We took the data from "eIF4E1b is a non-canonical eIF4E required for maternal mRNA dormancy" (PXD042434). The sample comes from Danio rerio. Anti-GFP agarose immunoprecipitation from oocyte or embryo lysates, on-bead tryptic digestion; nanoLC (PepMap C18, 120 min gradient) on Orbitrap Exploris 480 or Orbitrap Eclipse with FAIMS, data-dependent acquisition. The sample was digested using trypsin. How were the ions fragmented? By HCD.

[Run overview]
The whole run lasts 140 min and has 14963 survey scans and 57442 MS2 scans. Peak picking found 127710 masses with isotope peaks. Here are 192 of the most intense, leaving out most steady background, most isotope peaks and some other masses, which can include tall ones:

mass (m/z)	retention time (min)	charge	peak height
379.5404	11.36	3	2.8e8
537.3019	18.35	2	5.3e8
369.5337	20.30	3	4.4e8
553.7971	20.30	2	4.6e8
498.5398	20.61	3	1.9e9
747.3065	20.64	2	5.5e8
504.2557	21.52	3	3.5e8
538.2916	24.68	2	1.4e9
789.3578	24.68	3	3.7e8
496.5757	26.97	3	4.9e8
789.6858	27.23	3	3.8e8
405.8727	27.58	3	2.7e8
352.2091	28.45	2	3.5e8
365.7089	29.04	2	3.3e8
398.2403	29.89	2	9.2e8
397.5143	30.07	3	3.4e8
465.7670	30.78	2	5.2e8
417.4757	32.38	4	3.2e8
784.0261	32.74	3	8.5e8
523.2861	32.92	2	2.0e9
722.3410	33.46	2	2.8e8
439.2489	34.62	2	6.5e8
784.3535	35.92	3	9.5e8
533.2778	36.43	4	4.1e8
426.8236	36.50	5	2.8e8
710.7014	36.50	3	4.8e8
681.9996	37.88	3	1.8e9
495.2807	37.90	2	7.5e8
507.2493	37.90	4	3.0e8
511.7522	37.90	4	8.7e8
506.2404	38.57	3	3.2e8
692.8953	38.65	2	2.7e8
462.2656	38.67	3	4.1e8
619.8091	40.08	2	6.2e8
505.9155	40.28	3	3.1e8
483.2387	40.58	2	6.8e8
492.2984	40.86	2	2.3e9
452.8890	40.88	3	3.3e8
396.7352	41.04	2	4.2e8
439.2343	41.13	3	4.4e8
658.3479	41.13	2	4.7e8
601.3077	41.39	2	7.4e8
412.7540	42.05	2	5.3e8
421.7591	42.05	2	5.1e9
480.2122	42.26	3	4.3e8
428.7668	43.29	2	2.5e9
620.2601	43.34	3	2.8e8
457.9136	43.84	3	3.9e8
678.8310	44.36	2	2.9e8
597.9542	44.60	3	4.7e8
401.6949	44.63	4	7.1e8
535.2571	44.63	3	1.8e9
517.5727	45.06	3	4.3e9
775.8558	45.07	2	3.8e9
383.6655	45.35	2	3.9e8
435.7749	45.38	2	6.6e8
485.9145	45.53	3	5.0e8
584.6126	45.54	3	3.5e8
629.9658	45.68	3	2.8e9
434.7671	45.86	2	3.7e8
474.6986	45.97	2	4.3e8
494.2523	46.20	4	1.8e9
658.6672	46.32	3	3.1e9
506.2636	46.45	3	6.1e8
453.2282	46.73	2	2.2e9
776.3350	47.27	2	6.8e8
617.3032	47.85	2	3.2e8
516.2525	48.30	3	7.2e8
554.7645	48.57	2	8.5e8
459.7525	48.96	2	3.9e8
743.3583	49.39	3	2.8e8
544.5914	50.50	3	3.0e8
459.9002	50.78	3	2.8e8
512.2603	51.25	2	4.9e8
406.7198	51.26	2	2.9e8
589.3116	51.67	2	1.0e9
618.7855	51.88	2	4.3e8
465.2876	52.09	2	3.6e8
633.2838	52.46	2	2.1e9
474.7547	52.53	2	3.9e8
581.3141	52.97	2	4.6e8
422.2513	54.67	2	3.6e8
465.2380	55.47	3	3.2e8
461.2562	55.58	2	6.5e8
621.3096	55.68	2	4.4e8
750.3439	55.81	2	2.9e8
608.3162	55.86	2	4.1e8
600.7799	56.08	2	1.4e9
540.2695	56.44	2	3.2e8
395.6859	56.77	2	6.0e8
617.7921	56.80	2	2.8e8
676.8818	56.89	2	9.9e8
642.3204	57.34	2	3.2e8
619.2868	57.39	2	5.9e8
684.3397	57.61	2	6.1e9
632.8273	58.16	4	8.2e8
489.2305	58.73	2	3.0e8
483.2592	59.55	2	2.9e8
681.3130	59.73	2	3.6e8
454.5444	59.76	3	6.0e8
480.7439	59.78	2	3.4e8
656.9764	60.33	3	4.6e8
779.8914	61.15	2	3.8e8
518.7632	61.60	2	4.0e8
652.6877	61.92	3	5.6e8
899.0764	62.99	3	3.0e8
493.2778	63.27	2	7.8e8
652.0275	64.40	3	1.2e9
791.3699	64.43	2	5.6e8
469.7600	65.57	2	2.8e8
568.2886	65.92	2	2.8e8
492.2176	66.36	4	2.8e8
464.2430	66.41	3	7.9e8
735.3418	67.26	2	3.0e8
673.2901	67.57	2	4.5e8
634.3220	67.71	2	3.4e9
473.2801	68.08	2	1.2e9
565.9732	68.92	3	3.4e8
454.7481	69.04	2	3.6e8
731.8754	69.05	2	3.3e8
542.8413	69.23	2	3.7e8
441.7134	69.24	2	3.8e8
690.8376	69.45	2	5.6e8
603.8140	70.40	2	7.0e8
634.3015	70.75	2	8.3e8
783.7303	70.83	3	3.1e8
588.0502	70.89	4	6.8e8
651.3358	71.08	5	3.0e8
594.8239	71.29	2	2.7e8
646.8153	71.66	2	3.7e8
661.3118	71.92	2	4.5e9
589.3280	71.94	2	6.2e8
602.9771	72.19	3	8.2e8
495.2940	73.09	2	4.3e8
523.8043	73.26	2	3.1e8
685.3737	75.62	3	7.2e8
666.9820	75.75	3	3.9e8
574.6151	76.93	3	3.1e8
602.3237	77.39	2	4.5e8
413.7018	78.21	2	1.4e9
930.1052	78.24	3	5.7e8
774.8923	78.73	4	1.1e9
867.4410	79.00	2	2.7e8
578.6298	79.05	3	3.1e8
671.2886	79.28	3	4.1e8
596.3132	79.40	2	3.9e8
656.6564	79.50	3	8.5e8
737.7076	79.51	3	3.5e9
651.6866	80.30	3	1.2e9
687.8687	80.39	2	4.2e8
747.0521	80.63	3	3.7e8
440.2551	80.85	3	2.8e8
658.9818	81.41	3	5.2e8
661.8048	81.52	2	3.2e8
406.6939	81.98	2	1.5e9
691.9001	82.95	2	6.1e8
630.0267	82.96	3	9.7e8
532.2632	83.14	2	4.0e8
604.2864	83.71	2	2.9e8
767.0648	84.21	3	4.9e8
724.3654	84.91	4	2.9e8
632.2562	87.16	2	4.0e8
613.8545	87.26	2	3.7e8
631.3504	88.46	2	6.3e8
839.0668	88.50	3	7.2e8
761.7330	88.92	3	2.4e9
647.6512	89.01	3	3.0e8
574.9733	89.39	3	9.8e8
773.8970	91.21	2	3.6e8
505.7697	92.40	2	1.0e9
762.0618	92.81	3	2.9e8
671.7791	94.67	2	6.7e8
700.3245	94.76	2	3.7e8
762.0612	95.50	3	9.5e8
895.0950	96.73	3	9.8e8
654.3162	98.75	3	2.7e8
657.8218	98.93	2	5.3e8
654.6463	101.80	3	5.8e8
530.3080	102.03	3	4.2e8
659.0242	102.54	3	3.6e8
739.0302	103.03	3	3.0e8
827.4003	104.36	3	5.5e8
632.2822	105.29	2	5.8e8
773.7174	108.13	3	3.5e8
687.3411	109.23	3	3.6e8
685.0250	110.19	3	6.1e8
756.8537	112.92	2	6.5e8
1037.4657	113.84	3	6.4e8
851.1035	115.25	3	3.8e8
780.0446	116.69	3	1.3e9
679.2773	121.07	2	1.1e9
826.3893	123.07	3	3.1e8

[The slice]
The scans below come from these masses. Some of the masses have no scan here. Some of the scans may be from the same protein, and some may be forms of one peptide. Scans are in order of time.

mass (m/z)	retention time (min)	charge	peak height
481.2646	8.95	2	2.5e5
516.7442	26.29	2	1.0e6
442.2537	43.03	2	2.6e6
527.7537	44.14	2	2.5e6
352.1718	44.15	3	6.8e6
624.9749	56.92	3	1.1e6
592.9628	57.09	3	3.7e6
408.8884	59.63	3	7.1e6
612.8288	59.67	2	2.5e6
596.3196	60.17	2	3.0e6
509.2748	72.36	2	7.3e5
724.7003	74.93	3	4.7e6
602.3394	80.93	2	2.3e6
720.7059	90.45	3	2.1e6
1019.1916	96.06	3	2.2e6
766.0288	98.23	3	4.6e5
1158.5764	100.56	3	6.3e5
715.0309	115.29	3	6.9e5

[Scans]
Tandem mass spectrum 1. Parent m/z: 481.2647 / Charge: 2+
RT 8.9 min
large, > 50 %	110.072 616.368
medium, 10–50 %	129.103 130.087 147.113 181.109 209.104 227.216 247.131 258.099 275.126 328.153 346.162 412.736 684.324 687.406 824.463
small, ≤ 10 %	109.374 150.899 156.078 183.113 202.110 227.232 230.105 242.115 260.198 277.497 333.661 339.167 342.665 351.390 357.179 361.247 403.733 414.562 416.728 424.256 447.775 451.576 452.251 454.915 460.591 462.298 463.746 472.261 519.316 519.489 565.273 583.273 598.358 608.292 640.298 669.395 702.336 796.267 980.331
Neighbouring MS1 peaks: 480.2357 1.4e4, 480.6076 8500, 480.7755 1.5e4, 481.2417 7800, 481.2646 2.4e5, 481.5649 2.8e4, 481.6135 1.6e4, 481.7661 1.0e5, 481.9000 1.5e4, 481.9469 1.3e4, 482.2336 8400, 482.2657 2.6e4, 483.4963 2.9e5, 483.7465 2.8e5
Proposed peptides:
  HHAPGTTLK	very strong, 99%
From: Citramalyl-CoA lyase, mitochondrial (clybl, Q1JPT8)
Labelled peaks: y1 147.113, y2 260.198, y3 361.247, y4 462.298, y5 519.316, y6 616.368, y7 687.406, y8 824.463, y8(2+) 412.736, b2 275.126, b3 346.162, b7 702.336, y1-H2O 129.103, y1-NH3 130.087, y6-H2O 598.358, y7-H2O 669.395, y8-H2O(2+) 403.733, b3-H2O 328.153, b6-H2O 583.273, b7-H2O 684.324, b7-H2O(2+) 342.665, a2 247.131, prec-H2O(2+) 472.261, int. HA-CO 181.109, int. HA 209.104, int. PGTT 357.179, immonium H 110.072

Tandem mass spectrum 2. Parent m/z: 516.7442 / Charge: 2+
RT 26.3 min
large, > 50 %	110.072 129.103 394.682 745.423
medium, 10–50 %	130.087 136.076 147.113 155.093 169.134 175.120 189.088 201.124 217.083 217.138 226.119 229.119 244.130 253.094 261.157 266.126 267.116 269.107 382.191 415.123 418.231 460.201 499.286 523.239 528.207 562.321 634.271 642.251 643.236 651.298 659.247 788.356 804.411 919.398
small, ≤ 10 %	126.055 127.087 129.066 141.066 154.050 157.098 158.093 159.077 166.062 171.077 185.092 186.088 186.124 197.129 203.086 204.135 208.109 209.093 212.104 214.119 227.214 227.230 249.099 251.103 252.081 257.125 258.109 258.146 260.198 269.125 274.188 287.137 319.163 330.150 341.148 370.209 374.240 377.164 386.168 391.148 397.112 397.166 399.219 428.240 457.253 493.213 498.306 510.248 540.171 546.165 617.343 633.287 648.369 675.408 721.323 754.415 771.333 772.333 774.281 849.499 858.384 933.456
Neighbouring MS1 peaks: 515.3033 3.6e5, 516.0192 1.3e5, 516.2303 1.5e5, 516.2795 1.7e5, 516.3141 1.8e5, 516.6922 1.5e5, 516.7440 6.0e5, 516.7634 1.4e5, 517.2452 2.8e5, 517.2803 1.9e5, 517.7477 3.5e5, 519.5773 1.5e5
Proposed peptides:
  IMHQC[+45.9877]LNK	strong, 90%
From: NADH dehydrogenase [ubiquinone] iron-sulfur protein 2, mitochondrial (ndufs2, F1Q4N4)
Labelled peaks: y1 147.113, y2 261.157, y3 374.240, y4 523.239, y5 651.298, y6 788.356, y6(2+) 394.682, y7 919.398, y7(2+) 460.201, b3 382.191, b4 510.248, b5 659.247, b6 772.333, y1-H2O 129.103, y1-NH3 130.087, y2-NH3 244.130, y5-NH3 634.271, y6-NH3 771.333, y6-NH3(2+) 386.168, a2 217.138, int. QC[+45.9877]L 391.148, int. MHQ 397.166, int. HQC[+45.9877] 415.123, int. HQC[+45.9877]L 528.207, int. MHQC[+45.9877] 546.165, immonium H 110.072

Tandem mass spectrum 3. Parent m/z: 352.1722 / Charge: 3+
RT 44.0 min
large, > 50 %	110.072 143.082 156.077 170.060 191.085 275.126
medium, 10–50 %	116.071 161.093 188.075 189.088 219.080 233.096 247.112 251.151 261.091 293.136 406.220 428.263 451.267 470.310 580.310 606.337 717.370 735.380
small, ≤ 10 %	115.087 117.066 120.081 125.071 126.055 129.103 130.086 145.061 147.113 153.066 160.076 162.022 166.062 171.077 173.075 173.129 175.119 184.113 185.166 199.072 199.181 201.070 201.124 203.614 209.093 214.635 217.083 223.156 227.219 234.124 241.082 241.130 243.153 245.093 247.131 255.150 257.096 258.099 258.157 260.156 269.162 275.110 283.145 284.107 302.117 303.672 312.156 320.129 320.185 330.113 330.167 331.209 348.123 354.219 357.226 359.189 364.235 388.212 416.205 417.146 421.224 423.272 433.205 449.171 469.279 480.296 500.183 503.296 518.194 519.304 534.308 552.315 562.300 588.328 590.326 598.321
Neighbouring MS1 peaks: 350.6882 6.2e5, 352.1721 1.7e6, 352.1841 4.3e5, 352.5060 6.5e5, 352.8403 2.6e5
Proposed peptides:
  TSMESLIHH	very strong, 99%
From: NADH dehydrogenase [ubiquinone] iron-sulfur protein 2, mitochondrial (ndufs2, F1Q4N4)
Labelled peaks: y1 156.077, y2 293.136, y3 406.220, y3(2+) 203.614, y4 519.304, y4(2+) 260.156, y5 606.337, y5(2+) 303.672, y6 735.380, b2 189.088, b3 320.129, b4 449.171, y2-H2O 275.126, y3-H2O 388.212, y5-H2O 588.328, y6-H2O 717.370, y6-H2O(2+) 359.189, b2-H2O 171.077, b3-H2O 302.117, b5-H2O 518.194, a2 161.093, int. ESL-H2O 312.156, int. SME-H2O 330.113, int. ESL 330.167, int. SME 348.123, int. LIH 364.235, int. SLIH 451.267, immonium H 110.072

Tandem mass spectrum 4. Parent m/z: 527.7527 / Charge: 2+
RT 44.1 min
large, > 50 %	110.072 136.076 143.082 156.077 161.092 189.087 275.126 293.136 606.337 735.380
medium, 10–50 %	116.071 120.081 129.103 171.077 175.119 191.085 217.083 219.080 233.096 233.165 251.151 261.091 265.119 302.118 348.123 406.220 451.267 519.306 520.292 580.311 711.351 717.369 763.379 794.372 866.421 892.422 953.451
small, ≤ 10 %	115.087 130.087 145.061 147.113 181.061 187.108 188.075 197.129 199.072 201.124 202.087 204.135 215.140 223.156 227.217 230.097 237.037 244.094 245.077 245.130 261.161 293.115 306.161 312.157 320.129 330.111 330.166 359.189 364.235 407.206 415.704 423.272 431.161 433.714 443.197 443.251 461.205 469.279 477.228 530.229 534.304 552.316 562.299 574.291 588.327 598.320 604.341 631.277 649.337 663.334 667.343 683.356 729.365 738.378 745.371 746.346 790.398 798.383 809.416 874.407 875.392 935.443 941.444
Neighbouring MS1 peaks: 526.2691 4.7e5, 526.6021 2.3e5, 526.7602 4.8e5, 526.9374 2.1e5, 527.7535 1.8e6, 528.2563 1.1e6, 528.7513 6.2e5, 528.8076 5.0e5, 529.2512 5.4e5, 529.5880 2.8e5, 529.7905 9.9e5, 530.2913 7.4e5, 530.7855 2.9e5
The same neutral mass as scan 3, in a different charge state and at about the same time. Recurring here: that scan's b2, b3, y1, y2, y3, y4, y5 and y6.
Proposed peptides:
  TSMESLIHH	very strong, 99%
From: NADH dehydrogenase [ubiquinone] iron-sulfur protein 2, mitochondrial (ndufs2, F1Q4N4)
Labelled peaks: y1 156.077, y2 293.136, y3 406.220, y4 519.306, y5 606.337, y6 735.380, y7 866.421, y7(2+) 433.714, y8 953.451, y8(2+) 477.228, b2 189.087, b3 320.129, y2-H2O 275.126, y5-H2O 588.327, y6-H2O 717.369, y6-H2O(2+) 359.189, y8-H2O 935.443, b2-H2O 171.077, b3-H2O 302.118, b4-H2O 431.161, b6-H2O 631.277, a2 161.092, int. SM-CO 191.085, int. ES-H2O 199.072, int. SL 201.124, int. ES 217.083, int. SM 219.080, int. IH-CO 223.156, int. ME-CO 233.096, int. IH 251.151, int. ME 261.091, int. ESL-H2O 312.157, int. SME-H2O 330.111, int. ESL 330.166, int. SME 348.123, int. LIH 364.235, int. ESLI 443.251, int. SLIH 451.267, int. MESL 461.205, immonium H 110.072

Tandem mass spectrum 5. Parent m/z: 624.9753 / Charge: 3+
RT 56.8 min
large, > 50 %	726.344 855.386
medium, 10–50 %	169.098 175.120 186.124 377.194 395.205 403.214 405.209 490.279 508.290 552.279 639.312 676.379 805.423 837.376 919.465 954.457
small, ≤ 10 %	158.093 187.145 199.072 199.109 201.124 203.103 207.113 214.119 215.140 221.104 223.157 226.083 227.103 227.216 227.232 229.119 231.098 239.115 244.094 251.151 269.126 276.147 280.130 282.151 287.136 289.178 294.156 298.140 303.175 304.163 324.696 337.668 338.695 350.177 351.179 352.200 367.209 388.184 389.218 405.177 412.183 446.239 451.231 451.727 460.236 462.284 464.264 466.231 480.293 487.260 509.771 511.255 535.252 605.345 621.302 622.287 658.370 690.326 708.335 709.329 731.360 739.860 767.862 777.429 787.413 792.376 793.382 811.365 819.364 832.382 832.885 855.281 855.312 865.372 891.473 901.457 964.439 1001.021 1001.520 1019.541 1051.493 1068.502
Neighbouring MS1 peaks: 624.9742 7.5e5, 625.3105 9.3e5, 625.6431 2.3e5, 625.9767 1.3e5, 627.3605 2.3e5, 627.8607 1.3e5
Proposed peptides:
  GVHTIPAENVESSFTER	very strong, 99%
From: Calcyclin-binding protein (cacybp, Q6NYG2)
Labelled peaks: y1 175.120, y2 304.163, y3 405.209, y4 552.279, y5 639.312, y6 726.344, y7 855.386, y8 954.457, y9 1068.502, y13(2+) 739.860, b3 294.156, b4 395.205, b5 508.290, b6 605.345, b6(2+) 303.175, b7 676.379, b7(2+) 338.695, b8 805.423, b8(2+) 403.214, b9 919.465, b9(2+) 460.236, b10(2+) 509.771, y1-NH3 158.093, y2-NH3 287.136, y3-NH3 388.184, y4-NH3 535.252, y5-H2O 621.302, y5-NH3 622.287, y6-H2O 708.335, y7-H2O 837.376, b3-H2O 276.147, b4-H2O 377.194, b5-H2O 490.279, b7-H2O 658.370, b8-H2O 787.413, b9-H2O 901.457, b9-H2O(2+) 451.231, b9-NH3(2+) 451.727, a4 367.209, a5 480.293, a8 777.429, a9 891.473, int. PA 169.098, int. NV-CO 186.124, int. TI-CO 187.145, int. VE-CO 201.124, int. TE-CO 203.103, int. NV 214.119, int. TI 215.140, int. HT-H2O 221.104, int. EN-H2O 226.083, int. VE 229.119, int. TE 231.098, int. HT 239.115, int. EN 244.094, int. PAE-H2O 280.130, int. PAE 298.140, int. HTI 352.200, int. PAEN 412.183, int. PAENV 511.255

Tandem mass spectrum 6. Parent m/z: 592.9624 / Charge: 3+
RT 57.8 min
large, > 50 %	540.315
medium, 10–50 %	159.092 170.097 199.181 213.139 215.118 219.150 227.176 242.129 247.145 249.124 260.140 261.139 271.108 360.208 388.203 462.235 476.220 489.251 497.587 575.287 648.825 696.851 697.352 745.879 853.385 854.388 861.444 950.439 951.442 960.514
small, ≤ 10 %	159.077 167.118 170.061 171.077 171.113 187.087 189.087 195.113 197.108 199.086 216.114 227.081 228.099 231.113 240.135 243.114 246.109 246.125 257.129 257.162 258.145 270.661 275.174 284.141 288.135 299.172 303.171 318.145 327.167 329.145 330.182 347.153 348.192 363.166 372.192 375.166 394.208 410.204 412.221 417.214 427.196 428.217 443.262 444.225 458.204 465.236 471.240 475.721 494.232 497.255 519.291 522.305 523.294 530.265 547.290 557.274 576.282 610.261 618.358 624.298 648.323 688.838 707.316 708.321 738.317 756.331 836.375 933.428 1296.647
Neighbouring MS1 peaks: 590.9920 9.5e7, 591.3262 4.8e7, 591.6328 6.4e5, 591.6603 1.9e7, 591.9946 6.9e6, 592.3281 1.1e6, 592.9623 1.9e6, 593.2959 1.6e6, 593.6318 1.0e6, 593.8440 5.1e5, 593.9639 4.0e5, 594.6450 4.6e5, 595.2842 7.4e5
Proposed peptides:
  WTPPPWNDKDPPAQK	strong, 90%
From: NADH dehydrogenase [ubiquinone] iron-sulfur protein 2, mitochondrial (ndufs2, F1Q4N4)
Labelled peaks: y2 275.174, y4 443.262, y5 540.315, y5(2+) 270.661, y11(2+) 648.323, y12(2+) 696.851, y13(3+) 497.255, b2 288.135, y2-H2O 257.162, y2-NH3 258.145, y5-NH3 523.294, a2 260.140, immonium W 159.092
Another precursor seems to contribute: ILVDQVTGVSR [z=2] - b2 227.176, y5 519.291, y6 618.358, y8 861.444, y9 960.514

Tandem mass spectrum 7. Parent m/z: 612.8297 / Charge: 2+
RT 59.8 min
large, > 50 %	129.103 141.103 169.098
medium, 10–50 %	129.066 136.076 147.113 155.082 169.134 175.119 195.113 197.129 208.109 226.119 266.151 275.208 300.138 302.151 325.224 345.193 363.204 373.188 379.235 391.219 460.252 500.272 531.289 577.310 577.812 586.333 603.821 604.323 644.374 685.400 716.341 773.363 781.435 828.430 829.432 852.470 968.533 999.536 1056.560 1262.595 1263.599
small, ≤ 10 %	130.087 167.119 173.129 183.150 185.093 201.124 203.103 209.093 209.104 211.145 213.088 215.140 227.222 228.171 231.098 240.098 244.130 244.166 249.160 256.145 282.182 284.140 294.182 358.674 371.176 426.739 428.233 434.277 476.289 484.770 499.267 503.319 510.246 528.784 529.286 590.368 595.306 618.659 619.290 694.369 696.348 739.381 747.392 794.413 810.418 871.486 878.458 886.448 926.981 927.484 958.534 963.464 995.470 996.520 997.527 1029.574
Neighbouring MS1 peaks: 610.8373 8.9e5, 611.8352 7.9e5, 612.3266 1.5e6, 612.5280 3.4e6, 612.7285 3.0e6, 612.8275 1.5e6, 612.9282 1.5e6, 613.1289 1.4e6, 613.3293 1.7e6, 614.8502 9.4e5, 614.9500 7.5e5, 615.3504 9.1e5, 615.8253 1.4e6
Proposed peptides:
  APGFAHLAGLDR	very strong, 99%
From: NADH dehydrogenase [ubiquinone] iron-sulfur protein 2, mitochondrial (ndufs2, F1Q4N4)
Labelled peaks: y1 175.119, y4 460.252, y5 531.289, y6 644.374, y7 781.435, y7(2+) 391.219, y8 852.470, y8(2+) 426.739, y9 999.536, y9(2+) 500.272, y10 1056.560, y10(2+) 528.784, y11(2+) 577.310, b2 169.098, b3 226.119, b4 373.188, b7 694.369, b3-H2O 208.109, b8-H2O 747.392, a2 141.103, a4 345.193, prec-H2O(2+) 603.821, int. PGF 302.151, int. PGFAH 510.246, y10(2+) isotope 529.286, y11(2+) isotope 577.812, prec-H2O(2+) isotope 604.323
Another precursor seems to contribute: ETVKPMAAPALPPPAPVKPAMSEEDLDKK [z=5] - y1 147.113, b2 231.098, y2 275.208, y4 503.319, b8 828.430, y8 963.464, b10 996.520, y11 1262.595

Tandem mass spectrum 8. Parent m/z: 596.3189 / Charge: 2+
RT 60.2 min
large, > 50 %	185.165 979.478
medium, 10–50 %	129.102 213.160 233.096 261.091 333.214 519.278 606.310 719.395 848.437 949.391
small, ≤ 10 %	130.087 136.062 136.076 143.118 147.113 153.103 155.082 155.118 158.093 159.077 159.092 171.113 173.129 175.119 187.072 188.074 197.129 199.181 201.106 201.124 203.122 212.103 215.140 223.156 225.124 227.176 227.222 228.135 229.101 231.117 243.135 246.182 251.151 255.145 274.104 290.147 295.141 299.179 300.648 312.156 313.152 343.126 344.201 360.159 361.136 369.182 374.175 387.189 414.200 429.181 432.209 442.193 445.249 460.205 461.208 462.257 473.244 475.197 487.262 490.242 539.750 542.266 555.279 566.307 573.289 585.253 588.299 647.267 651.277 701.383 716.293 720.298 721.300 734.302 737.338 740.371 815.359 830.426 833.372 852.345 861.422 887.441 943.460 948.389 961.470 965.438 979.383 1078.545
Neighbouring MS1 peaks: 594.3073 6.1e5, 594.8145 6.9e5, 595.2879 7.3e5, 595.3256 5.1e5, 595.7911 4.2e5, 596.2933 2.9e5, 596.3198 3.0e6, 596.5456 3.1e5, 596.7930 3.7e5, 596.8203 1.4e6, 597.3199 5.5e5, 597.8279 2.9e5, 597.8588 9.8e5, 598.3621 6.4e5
Proposed peptides:
  LVMELSGESVK	very strong, 99%
From: NADH dehydrogenase [ubiquinone] iron-sulfur protein 2, mitochondrial (ndufs2, F1Q4N4)
Labelled peaks: y1 147.113, y2 246.182, y3 333.214, y4 462.257, y5 519.278, y6 606.310, y7 719.395, y8 848.437, y9 979.478, y9(2+) 490.242, y10 1078.545, b2 213.160, b3 344.201, b4 473.244, y1-H2O 129.102, y1-NH3 130.087, y6-H2O 588.299, y7-H2O 701.383, y8-H2O 830.426, y9-H2O 961.470, a2 185.165, a4 445.249, int. GE-CO 159.077, int. LS-CO 173.129, int. GE 187.072, int. LS 201.124, int. VM-CO 203.122, int. EL-CO 215.140, int. EL-H2O 225.124, int. VM 231.117, int. ME-CO 233.096, int. EL 243.135, int. ME 261.091, int. SGE 274.104, int. VME 360.159, int. SGES 361.136, int. MEL 374.175, int. ELSG 387.189, int. MELS 461.208

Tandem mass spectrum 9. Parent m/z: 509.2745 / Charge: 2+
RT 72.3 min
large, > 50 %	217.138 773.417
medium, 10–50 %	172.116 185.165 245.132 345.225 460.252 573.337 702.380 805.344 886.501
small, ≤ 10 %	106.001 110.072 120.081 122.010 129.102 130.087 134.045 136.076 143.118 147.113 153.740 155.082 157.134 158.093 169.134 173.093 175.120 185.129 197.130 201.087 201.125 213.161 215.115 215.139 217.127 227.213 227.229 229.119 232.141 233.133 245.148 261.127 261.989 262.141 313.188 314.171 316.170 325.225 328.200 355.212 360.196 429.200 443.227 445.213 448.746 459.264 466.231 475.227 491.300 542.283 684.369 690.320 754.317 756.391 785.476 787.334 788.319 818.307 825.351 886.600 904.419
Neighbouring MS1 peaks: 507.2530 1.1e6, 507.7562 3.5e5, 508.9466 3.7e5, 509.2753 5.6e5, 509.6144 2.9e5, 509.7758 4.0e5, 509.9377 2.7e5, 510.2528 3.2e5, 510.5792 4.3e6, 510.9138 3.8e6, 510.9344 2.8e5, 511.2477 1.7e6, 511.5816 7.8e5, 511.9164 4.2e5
Proposed peptides:
  MLAELDLGR	very strong, 99%
From: Citramalyl-CoA lyase, mitochondrial (clybl, Q1JPT8)
Labelled peaks: y1 175.120, y2 232.141, y3 345.225, y4 460.252, y5 573.337, y6 702.380, y7 773.417, y8 886.501, b2 245.132, b3 316.170, b4 445.213, y1-NH3 158.093, y2-NH3 215.115, y3-NH3 328.200, y4-NH3 443.227, y6-H2O 684.369, y7-NH3 756.391, a2 217.138, int. LA-CO 157.134, int. AE-CO 173.093, int. LA 185.129, int. AE 201.087, int. LD-CO 201.125, int. LD 229.119, int. LAE 314.171, int. AELD 429.200

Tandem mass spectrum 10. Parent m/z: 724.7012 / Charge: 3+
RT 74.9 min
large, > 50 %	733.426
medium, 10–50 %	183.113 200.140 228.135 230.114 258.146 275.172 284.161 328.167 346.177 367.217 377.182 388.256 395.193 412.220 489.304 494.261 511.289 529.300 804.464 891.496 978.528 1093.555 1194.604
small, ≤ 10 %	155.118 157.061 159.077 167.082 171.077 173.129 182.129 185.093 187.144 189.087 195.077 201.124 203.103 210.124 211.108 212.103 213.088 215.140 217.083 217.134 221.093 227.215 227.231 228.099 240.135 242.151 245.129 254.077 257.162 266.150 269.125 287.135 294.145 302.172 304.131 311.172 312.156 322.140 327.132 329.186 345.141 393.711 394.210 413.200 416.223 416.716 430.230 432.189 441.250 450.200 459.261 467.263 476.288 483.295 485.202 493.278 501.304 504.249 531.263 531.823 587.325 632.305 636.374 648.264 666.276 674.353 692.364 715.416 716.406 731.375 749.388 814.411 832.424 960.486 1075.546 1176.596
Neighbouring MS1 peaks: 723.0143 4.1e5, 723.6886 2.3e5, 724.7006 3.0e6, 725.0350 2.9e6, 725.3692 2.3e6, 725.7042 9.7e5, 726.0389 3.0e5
Proposed peptides:
  QVTTVYGTQTDSSAPFTLQK	very strong, 99%
From: Uncharacterized protein LOC327419 precursor (fi09b08, A0AB13A8Q6)
Labelled peaks: y2 275.172, y3 388.256, y4 489.304, y5 636.374, y6 733.426, y6(2+) 367.217, y7 804.464, y8 891.496, y9 978.528, y10 1093.555, y11 1194.604, b2 228.135, b3 329.186, b4 430.230, b5 529.300, b6 692.364, b7 749.388, y2-H2O 257.162, y2-NH3 258.146, y6-H2O 715.416, y6-NH3 716.406, y10-H2O 1075.546, y11-H2O 1176.596, b2-H2O 210.124, b2-NH3 211.108, b3-H2O 311.172, b3-NH3 312.156, b4-H2O 412.220, b4-NH3 413.200, b5-H2O 511.289, b6-H2O 674.353, b7-H2O 731.375, b8-H2O 832.424, b9-H2O 960.486, a2 200.140, a5 501.304, int. GT 159.077, int. VT-CO 173.129, int. VT-H2O 183.113, int. TT-H2O 185.093, int. TL-CO 187.144, int. TD-CO 189.087, int. VT 201.124, int. TT 203.103, int. TQ-H2O 212.103, int. TL 215.140, int. TD 217.083, int. PF-CO 217.134, int. YG 221.093, int. TQ 230.114, int. LQ 242.151, int. PF 245.129, int. GTQ-H2O 269.125, int. VTT-H2O 284.161, int. GTQ 287.135, int. VTT 302.172, int. YGT-H2O 304.131, int. YGT 322.140, int. QTD-H2O 327.132, int. PFT-H2O 328.167, int. QTD 345.141, int. PFT 346.177, int. YGTQ 450.200, int. PFTL 459.261, int. PFTLQ 587.325

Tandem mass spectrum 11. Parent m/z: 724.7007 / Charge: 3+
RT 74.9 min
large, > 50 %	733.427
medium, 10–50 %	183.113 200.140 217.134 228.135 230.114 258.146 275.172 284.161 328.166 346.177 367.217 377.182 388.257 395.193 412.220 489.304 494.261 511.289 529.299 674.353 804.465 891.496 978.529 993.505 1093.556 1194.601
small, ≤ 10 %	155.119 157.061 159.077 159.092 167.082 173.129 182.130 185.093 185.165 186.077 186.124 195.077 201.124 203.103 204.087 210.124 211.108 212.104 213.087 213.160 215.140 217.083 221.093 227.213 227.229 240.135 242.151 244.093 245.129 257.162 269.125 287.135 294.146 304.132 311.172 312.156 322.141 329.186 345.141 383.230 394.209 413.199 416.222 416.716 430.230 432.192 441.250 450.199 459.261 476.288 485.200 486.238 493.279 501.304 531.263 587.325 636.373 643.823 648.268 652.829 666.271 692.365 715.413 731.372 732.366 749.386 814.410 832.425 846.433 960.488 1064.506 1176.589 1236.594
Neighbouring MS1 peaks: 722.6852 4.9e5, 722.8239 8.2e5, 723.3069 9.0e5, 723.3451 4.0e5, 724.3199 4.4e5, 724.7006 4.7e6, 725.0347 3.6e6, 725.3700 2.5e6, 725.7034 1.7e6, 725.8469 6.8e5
Same precursor as scan 10 and at about the same time. Shared peaks include that scan's y5, y6, y6(2+), y7, y8, y9, y10 and y11.
Proposed peptides:
  QVTTVYGTQTDSSAPFTLQK	very strong, 99%
From: Uncharacterized protein LOC327419 precursor (fi09b08, A0AB13A8Q6)
Labelled peaks: y2 275.172, y3 388.257, y4 489.304, y5 636.373, y6 733.427, y6(2+) 367.217, y7 804.465, y8 891.496, y9 978.529, y10 1093.556, y11 1194.601, b2 228.135, b3 329.186, b4 430.230, b5 529.299, b6 692.365, b7 749.386, y2-H2O 257.162, y2-NH3 258.146, y6-H2O 715.413, y11-H2O 1176.589, y12-H2O(2+) 652.829, b2-H2O 210.124, b2-NH3 211.108, b3-H2O 311.172, b3-NH3 312.156, b4-H2O 412.220, b5-H2O 511.289, b6-H2O 674.353, b7-H2O 731.372, b7-NH3 732.366, b8-H2O 832.425, b9-H2O 960.488, a2 200.140, a5 501.304, int. GT 159.077, int. VT-CO 173.129, int. VT-H2O 183.113, int. TT-H2O 185.093, int. VT 201.124, int. TT 203.103, int. TQ-H2O 212.104, int. TL 215.140, int. TD 217.083, int. PF-CO 217.134, int. YG 221.093, int. TQ 230.114, int. LQ 242.151, int. PF 245.129, int. GTQ-H2O 269.125, int. GTQ 287.135, int. YGT-H2O 304.132, int. YGT 322.141, int. PFT-H2O 328.166, int. QTD 345.141, int. PFT 346.177, int. YGTQ 450.199, int. PFTL 459.261, int. PFTLQ 587.325

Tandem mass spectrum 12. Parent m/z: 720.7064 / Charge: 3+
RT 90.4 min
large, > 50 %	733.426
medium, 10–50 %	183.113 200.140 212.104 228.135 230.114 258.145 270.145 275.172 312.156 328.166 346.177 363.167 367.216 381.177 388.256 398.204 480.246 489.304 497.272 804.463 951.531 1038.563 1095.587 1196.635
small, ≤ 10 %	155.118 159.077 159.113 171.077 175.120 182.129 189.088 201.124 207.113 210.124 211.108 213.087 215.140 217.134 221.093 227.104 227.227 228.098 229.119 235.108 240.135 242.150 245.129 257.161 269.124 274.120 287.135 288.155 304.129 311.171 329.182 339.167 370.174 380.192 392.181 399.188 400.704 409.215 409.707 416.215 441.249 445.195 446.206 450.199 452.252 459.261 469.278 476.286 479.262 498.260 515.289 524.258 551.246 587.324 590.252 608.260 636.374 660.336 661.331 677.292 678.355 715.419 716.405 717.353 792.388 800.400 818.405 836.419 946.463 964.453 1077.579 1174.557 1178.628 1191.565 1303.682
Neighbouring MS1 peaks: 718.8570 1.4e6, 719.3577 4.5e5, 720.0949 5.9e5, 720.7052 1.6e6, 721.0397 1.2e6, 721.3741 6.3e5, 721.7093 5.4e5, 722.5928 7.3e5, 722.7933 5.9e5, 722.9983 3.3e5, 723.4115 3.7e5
Proposed peptides:
  QVTSVYGTQTGSFAPFTLQK	very strong, 99%
From: Uncharacterized protein LOC327419 precursor (fi09b08, A0AB13A8Q6)
Labelled peaks: y2 275.172, y3 388.256, y4 489.304, y5 636.374, y6 733.426, y6(2+) 367.216, y7 804.463, y8 951.531, y9 1038.563, y10 1095.587, y11 1196.635, b2 228.135, b3 329.182, b4 416.215, b8 836.419, y2-H2O 257.161, y2-NH3 258.145, y6-H2O 715.419, y6-NH3 716.405, y10-H2O 1077.579, y11-H2O 1178.628, b2-H2O 210.124, b2-NH3 211.108, b3-H2O 311.171, b3-NH3 312.156, b4-H2O 398.204, b4-NH3 399.188, b5-H2O 497.272, b5-NH3 498.260, b6-H2O 660.336, b7-H2O 717.353, b8-H2O 818.405, b9-H2O 946.463, b12-H2O 1191.565, a2 200.140, int. GT 159.077, int. TS-H2O 171.077, int. VT-H2O 183.113, int. TS 189.088, int. VT 201.124, int. SF-CO 207.113, int. TQ-H2O 212.104, int. TL 215.140, int. PF-CO 217.134, int. YG 221.093, int. TQ 230.114, int. SF 235.108, int. LQ 242.150, int. PF 245.129, int. GTQ-H2O 269.124, int. VTS-H2O 270.145, int. GTQ 287.135, int. VTS 288.155, int. PFT-H2O 328.166, int. PFT 346.177, int. GSFA 363.167, int. YGTQ 450.199, int. PFTL 459.261, int. PFTLQ 587.324

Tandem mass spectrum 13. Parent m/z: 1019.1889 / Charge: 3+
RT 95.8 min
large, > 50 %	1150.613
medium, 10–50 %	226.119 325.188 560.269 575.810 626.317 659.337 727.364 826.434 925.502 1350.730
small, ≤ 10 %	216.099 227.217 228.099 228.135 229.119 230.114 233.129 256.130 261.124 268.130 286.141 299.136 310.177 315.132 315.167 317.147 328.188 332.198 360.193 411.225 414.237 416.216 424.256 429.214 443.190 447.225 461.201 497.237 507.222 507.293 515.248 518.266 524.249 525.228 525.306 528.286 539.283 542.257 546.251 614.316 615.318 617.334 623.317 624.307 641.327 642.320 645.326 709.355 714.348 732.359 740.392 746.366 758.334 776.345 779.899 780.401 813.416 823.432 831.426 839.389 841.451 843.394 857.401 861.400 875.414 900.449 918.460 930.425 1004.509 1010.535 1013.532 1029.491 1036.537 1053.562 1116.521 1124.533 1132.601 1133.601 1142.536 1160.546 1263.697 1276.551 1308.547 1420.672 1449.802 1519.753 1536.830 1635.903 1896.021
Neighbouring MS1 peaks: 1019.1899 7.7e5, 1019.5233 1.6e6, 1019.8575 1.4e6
Proposed peptides:
  GSTSQVVSEPSTPYVSVSLPQVVTSQTYK	very strong, 99%
From: Uncharacterized protein LOC327419 precursor (fi09b08, A0AB13A8Q6)
Labelled peaks: y2 310.177, y3 411.225, y4 539.283, y5 626.317, y6 727.364, y7 826.434, y8 925.502, y9 1053.562, y10 1150.613, y10(2+) 575.810, y11 1263.697, y12 1350.730, y13 1449.802, y14 1536.830, y15 1635.903, y17 1896.021, b5 461.201, b6 560.269, b7 659.337, b8 746.366, b9 875.414, b12 1160.546, b14 1420.672, y6-H2O 709.355, y9-NH3 1036.537, y10-H2O 1132.601, b3-H2O 228.099, b4-H2O 315.132, b5-H2O 443.190, b6-H2O 542.257, b7-H2O 641.327, b9-H2O 857.401, b12-H2O 1142.536, int. SQ 216.099, int. PQ 226.119, int. QV 228.135, int. QT 230.114, int. PY-CO 233.129, int. PY 261.124, int. PST-H2O 268.130, int. PST 286.141, int. TSQ-H2O 299.136, int. SQV 315.167, int. TSQ 317.147, int. PQV 325.188, int. PYV 360.193, int. SQVV 414.237, int. TSQV 416.216, int. PQVV 424.256, int. PYVS 447.225, int. PQVVT 525.306, int. PSTPYV 645.326, y10-H2O isotope 1133.601

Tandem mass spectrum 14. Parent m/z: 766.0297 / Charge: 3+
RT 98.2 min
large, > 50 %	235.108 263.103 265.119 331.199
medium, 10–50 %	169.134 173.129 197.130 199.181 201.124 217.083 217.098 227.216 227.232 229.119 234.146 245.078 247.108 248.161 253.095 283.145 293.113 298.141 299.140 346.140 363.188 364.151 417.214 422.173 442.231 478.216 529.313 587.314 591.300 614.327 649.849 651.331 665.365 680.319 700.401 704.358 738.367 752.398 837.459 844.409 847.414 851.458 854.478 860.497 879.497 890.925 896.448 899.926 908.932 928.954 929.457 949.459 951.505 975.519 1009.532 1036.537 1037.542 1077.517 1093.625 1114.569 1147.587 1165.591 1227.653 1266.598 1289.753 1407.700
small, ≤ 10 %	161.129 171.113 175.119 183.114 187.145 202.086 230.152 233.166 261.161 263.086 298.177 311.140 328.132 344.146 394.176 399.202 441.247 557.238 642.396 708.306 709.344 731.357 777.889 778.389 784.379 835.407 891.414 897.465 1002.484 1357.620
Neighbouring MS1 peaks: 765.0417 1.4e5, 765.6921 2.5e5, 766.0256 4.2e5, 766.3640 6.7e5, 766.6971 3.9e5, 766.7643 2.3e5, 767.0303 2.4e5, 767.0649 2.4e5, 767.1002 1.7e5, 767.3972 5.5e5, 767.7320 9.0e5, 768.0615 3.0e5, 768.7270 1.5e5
Proposed peptides: no peptide assigned
Several fragments fit a peptide of similar m/z: EYFYYIDHQGQLFLDDTK [z=3] - y2 248.161, b2 293.113, y3 363.188, y4 478.216, y5 591.300, y6 738.367, y9 1036.537

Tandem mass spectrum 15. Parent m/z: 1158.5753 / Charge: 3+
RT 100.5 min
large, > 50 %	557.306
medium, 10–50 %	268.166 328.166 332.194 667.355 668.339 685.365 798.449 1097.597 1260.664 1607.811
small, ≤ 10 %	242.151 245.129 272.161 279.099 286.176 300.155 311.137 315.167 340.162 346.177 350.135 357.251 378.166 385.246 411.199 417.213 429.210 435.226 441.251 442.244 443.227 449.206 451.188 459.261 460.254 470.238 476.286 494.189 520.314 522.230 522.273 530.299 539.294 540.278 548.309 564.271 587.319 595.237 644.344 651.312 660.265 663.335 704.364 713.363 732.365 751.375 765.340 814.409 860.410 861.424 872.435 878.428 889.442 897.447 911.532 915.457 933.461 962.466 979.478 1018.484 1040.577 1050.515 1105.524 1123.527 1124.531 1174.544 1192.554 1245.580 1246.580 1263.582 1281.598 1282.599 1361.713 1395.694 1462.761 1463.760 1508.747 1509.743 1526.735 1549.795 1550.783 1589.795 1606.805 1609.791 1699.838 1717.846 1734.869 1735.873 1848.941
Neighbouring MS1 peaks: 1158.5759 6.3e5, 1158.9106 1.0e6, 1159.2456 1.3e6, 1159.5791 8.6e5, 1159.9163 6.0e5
Proposed peptides:
  ITAVYDSQTGSSAPFTLQGSTTYGELIQPQNAK	very strong, 99%
From: Uncharacterized protein LOC327419 precursor (fi09b08, A0AB13A8Q6)
Labelled peaks: y3 332.194, y4 460.254, y5 557.306, y6 685.365, y7 798.449, y8 911.532, y9 1040.577, y10 1097.597, y11 1260.664, y12 1361.713, y13 1462.761, y14 1549.795, y15 1606.805, y16 1734.869, b3 286.176, b4 385.246, b5 548.309, b6 663.335, b8 878.428, b9 979.478, b11 1123.527, b13 1281.598, y3-NH3 315.167, y4-H2O 442.244, y4-NH3 443.227, y5-NH3 540.278, y6-NH3 668.339, y15-NH3 1589.795, y16-NH3 1717.846, b3-H2O 268.166, b5-H2O 530.299, b7-H2O 732.365, b8-H2O 860.410, b10-H2O 1018.484, b11-H2O 1105.524, b12-H2O 1192.554, b13-H2O 1263.582, a4 357.251, a5 520.314, int. LQ 242.151, int. PF 245.129, int. TAV 272.161, int. YD 279.099, int. GEL 300.155, int. PFT-H2O 328.166, int. PQN 340.162, int. PFT 346.177, int. YGE 350.135, int. VYD 378.166, int. PQNA 411.199, int. APFT 417.213, int. TAVY 435.226, int. AVYD 449.206, int. PFTL 459.261, int. YDSQ 494.189, int. PFTLQ 587.319, int. PFTLQG 644.344, b11 isotope 1124.531, b13 isotope 1282.599, y13 isotope 1463.760, y15 isotope 1607.811, y16 isotope 1735.873

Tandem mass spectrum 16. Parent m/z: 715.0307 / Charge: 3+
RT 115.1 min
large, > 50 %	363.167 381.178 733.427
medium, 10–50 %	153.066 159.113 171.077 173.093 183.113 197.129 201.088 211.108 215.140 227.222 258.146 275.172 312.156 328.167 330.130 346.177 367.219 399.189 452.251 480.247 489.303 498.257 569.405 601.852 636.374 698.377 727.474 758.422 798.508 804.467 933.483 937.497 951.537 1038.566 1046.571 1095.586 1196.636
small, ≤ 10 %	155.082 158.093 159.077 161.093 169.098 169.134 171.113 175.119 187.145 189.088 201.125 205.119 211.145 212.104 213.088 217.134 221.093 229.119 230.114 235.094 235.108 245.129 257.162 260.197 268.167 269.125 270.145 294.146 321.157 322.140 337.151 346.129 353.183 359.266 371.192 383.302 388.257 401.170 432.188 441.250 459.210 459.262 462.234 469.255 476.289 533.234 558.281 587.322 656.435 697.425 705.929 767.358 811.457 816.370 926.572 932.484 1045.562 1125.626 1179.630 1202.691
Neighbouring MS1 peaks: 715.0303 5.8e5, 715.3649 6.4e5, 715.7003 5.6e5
Relative to scan 12, the neutral mass is about 17.03 Da lighter. Recurring here: scan 12's y5, y6, y6(2+), y7, y8, y9, y10 and y11. Shifted by that mass: that scan's b2 to 211.108, b3 to 312.156, b4 to 399.189.
Proposed peptides:
  (pyro)-QVTSVYGTQTGSFAPFTLQK	very strong, 99%
From: Uncharacterized protein LOC327419 precursor (fi09b08, A0AB13A8Q6)
Labelled peaks: y2 275.172, y3 388.257, y4 489.303, y5 636.374, y6 733.427, y6(2+) 367.219, y7 804.467, y8 951.537, y9 1038.566, y10 1095.586, y11 1196.636, b2 211.108, b3 312.156, b4 399.189, b5 498.257, y2-H2O 257.162, y2-NH3 258.146, b3-H2O 294.146, b4-H2O 381.178, b5-H2O 480.247, a2 183.113, a4 371.192, int. YGT 322.140, int. PFT-H2O 328.167, int. PFT 346.177, int. GSFA 363.167, int. PFTL 459.262, int. PFTLQ 587.322

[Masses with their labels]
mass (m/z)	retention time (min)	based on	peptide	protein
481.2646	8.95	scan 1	HHAPGTTLK	clybl
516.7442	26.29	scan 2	IMHQC[+45.9877]LNK	ndufs2
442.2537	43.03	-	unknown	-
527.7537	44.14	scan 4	TSMESLIHH	ndufs2
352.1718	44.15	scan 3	TSMESLIHH	ndufs2
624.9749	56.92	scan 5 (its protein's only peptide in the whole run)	GVHTIPAENVESSFTER	cacybp (rests on one peptide)
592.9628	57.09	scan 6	WTPPPWNDKDPPAQK	ndufs2
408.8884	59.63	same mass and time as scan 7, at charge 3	APGFAHLAGLDR	ndufs2
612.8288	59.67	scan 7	APGFAHLAGLDR	ndufs2
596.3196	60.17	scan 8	LVMELSGESVK	ndufs2
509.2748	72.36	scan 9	MLAELDLGR	clybl
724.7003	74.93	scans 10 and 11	QVTTVYGTQTDSSAPFTLQK	fi09b08
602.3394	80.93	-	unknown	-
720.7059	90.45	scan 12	QVTSVYGTQTGSFAPFTLQK	fi09b08
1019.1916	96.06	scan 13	GSTSQVVSEPSTPYVSVSLPQVVTSQTYK	fi09b08
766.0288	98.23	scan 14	unknown	-
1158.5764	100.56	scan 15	ITAVYDSQTGSSAPFTLQGSTTYGELIQPQNAK	fi09b08
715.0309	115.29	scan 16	(pyro)-QVTSVYGTQTGSFAPFTLQK	fi09b08

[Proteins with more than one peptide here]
- Scans 1 and 9: 2 peptides of Citramalyl-CoA lyase, mitochondrial (clybl, Q1JPT8). These scans cover residues 36-44 and 96-104 of its 343 residues.
- Scans 2, 3, 4, 6, 7 and 8: 5 peptides of NADH dehydrogenase [ubiquinone] iron-sulfur protein 2, mitochondrial (ndufs2, F1Q4N4). These scans cover residues 62-76, 98-108, 344-351, 374-382 and 427-438 of its 464 residues.
- Scans 10, 11, 12, 13, 15 and 16: 4 peptides of Uncharacterized protein LOC327419 precursor (fi09b08, A0AB13A8Q6). These scans cover residues 281-300, 517-536, 542-570 and 635-667 of its 704 residues.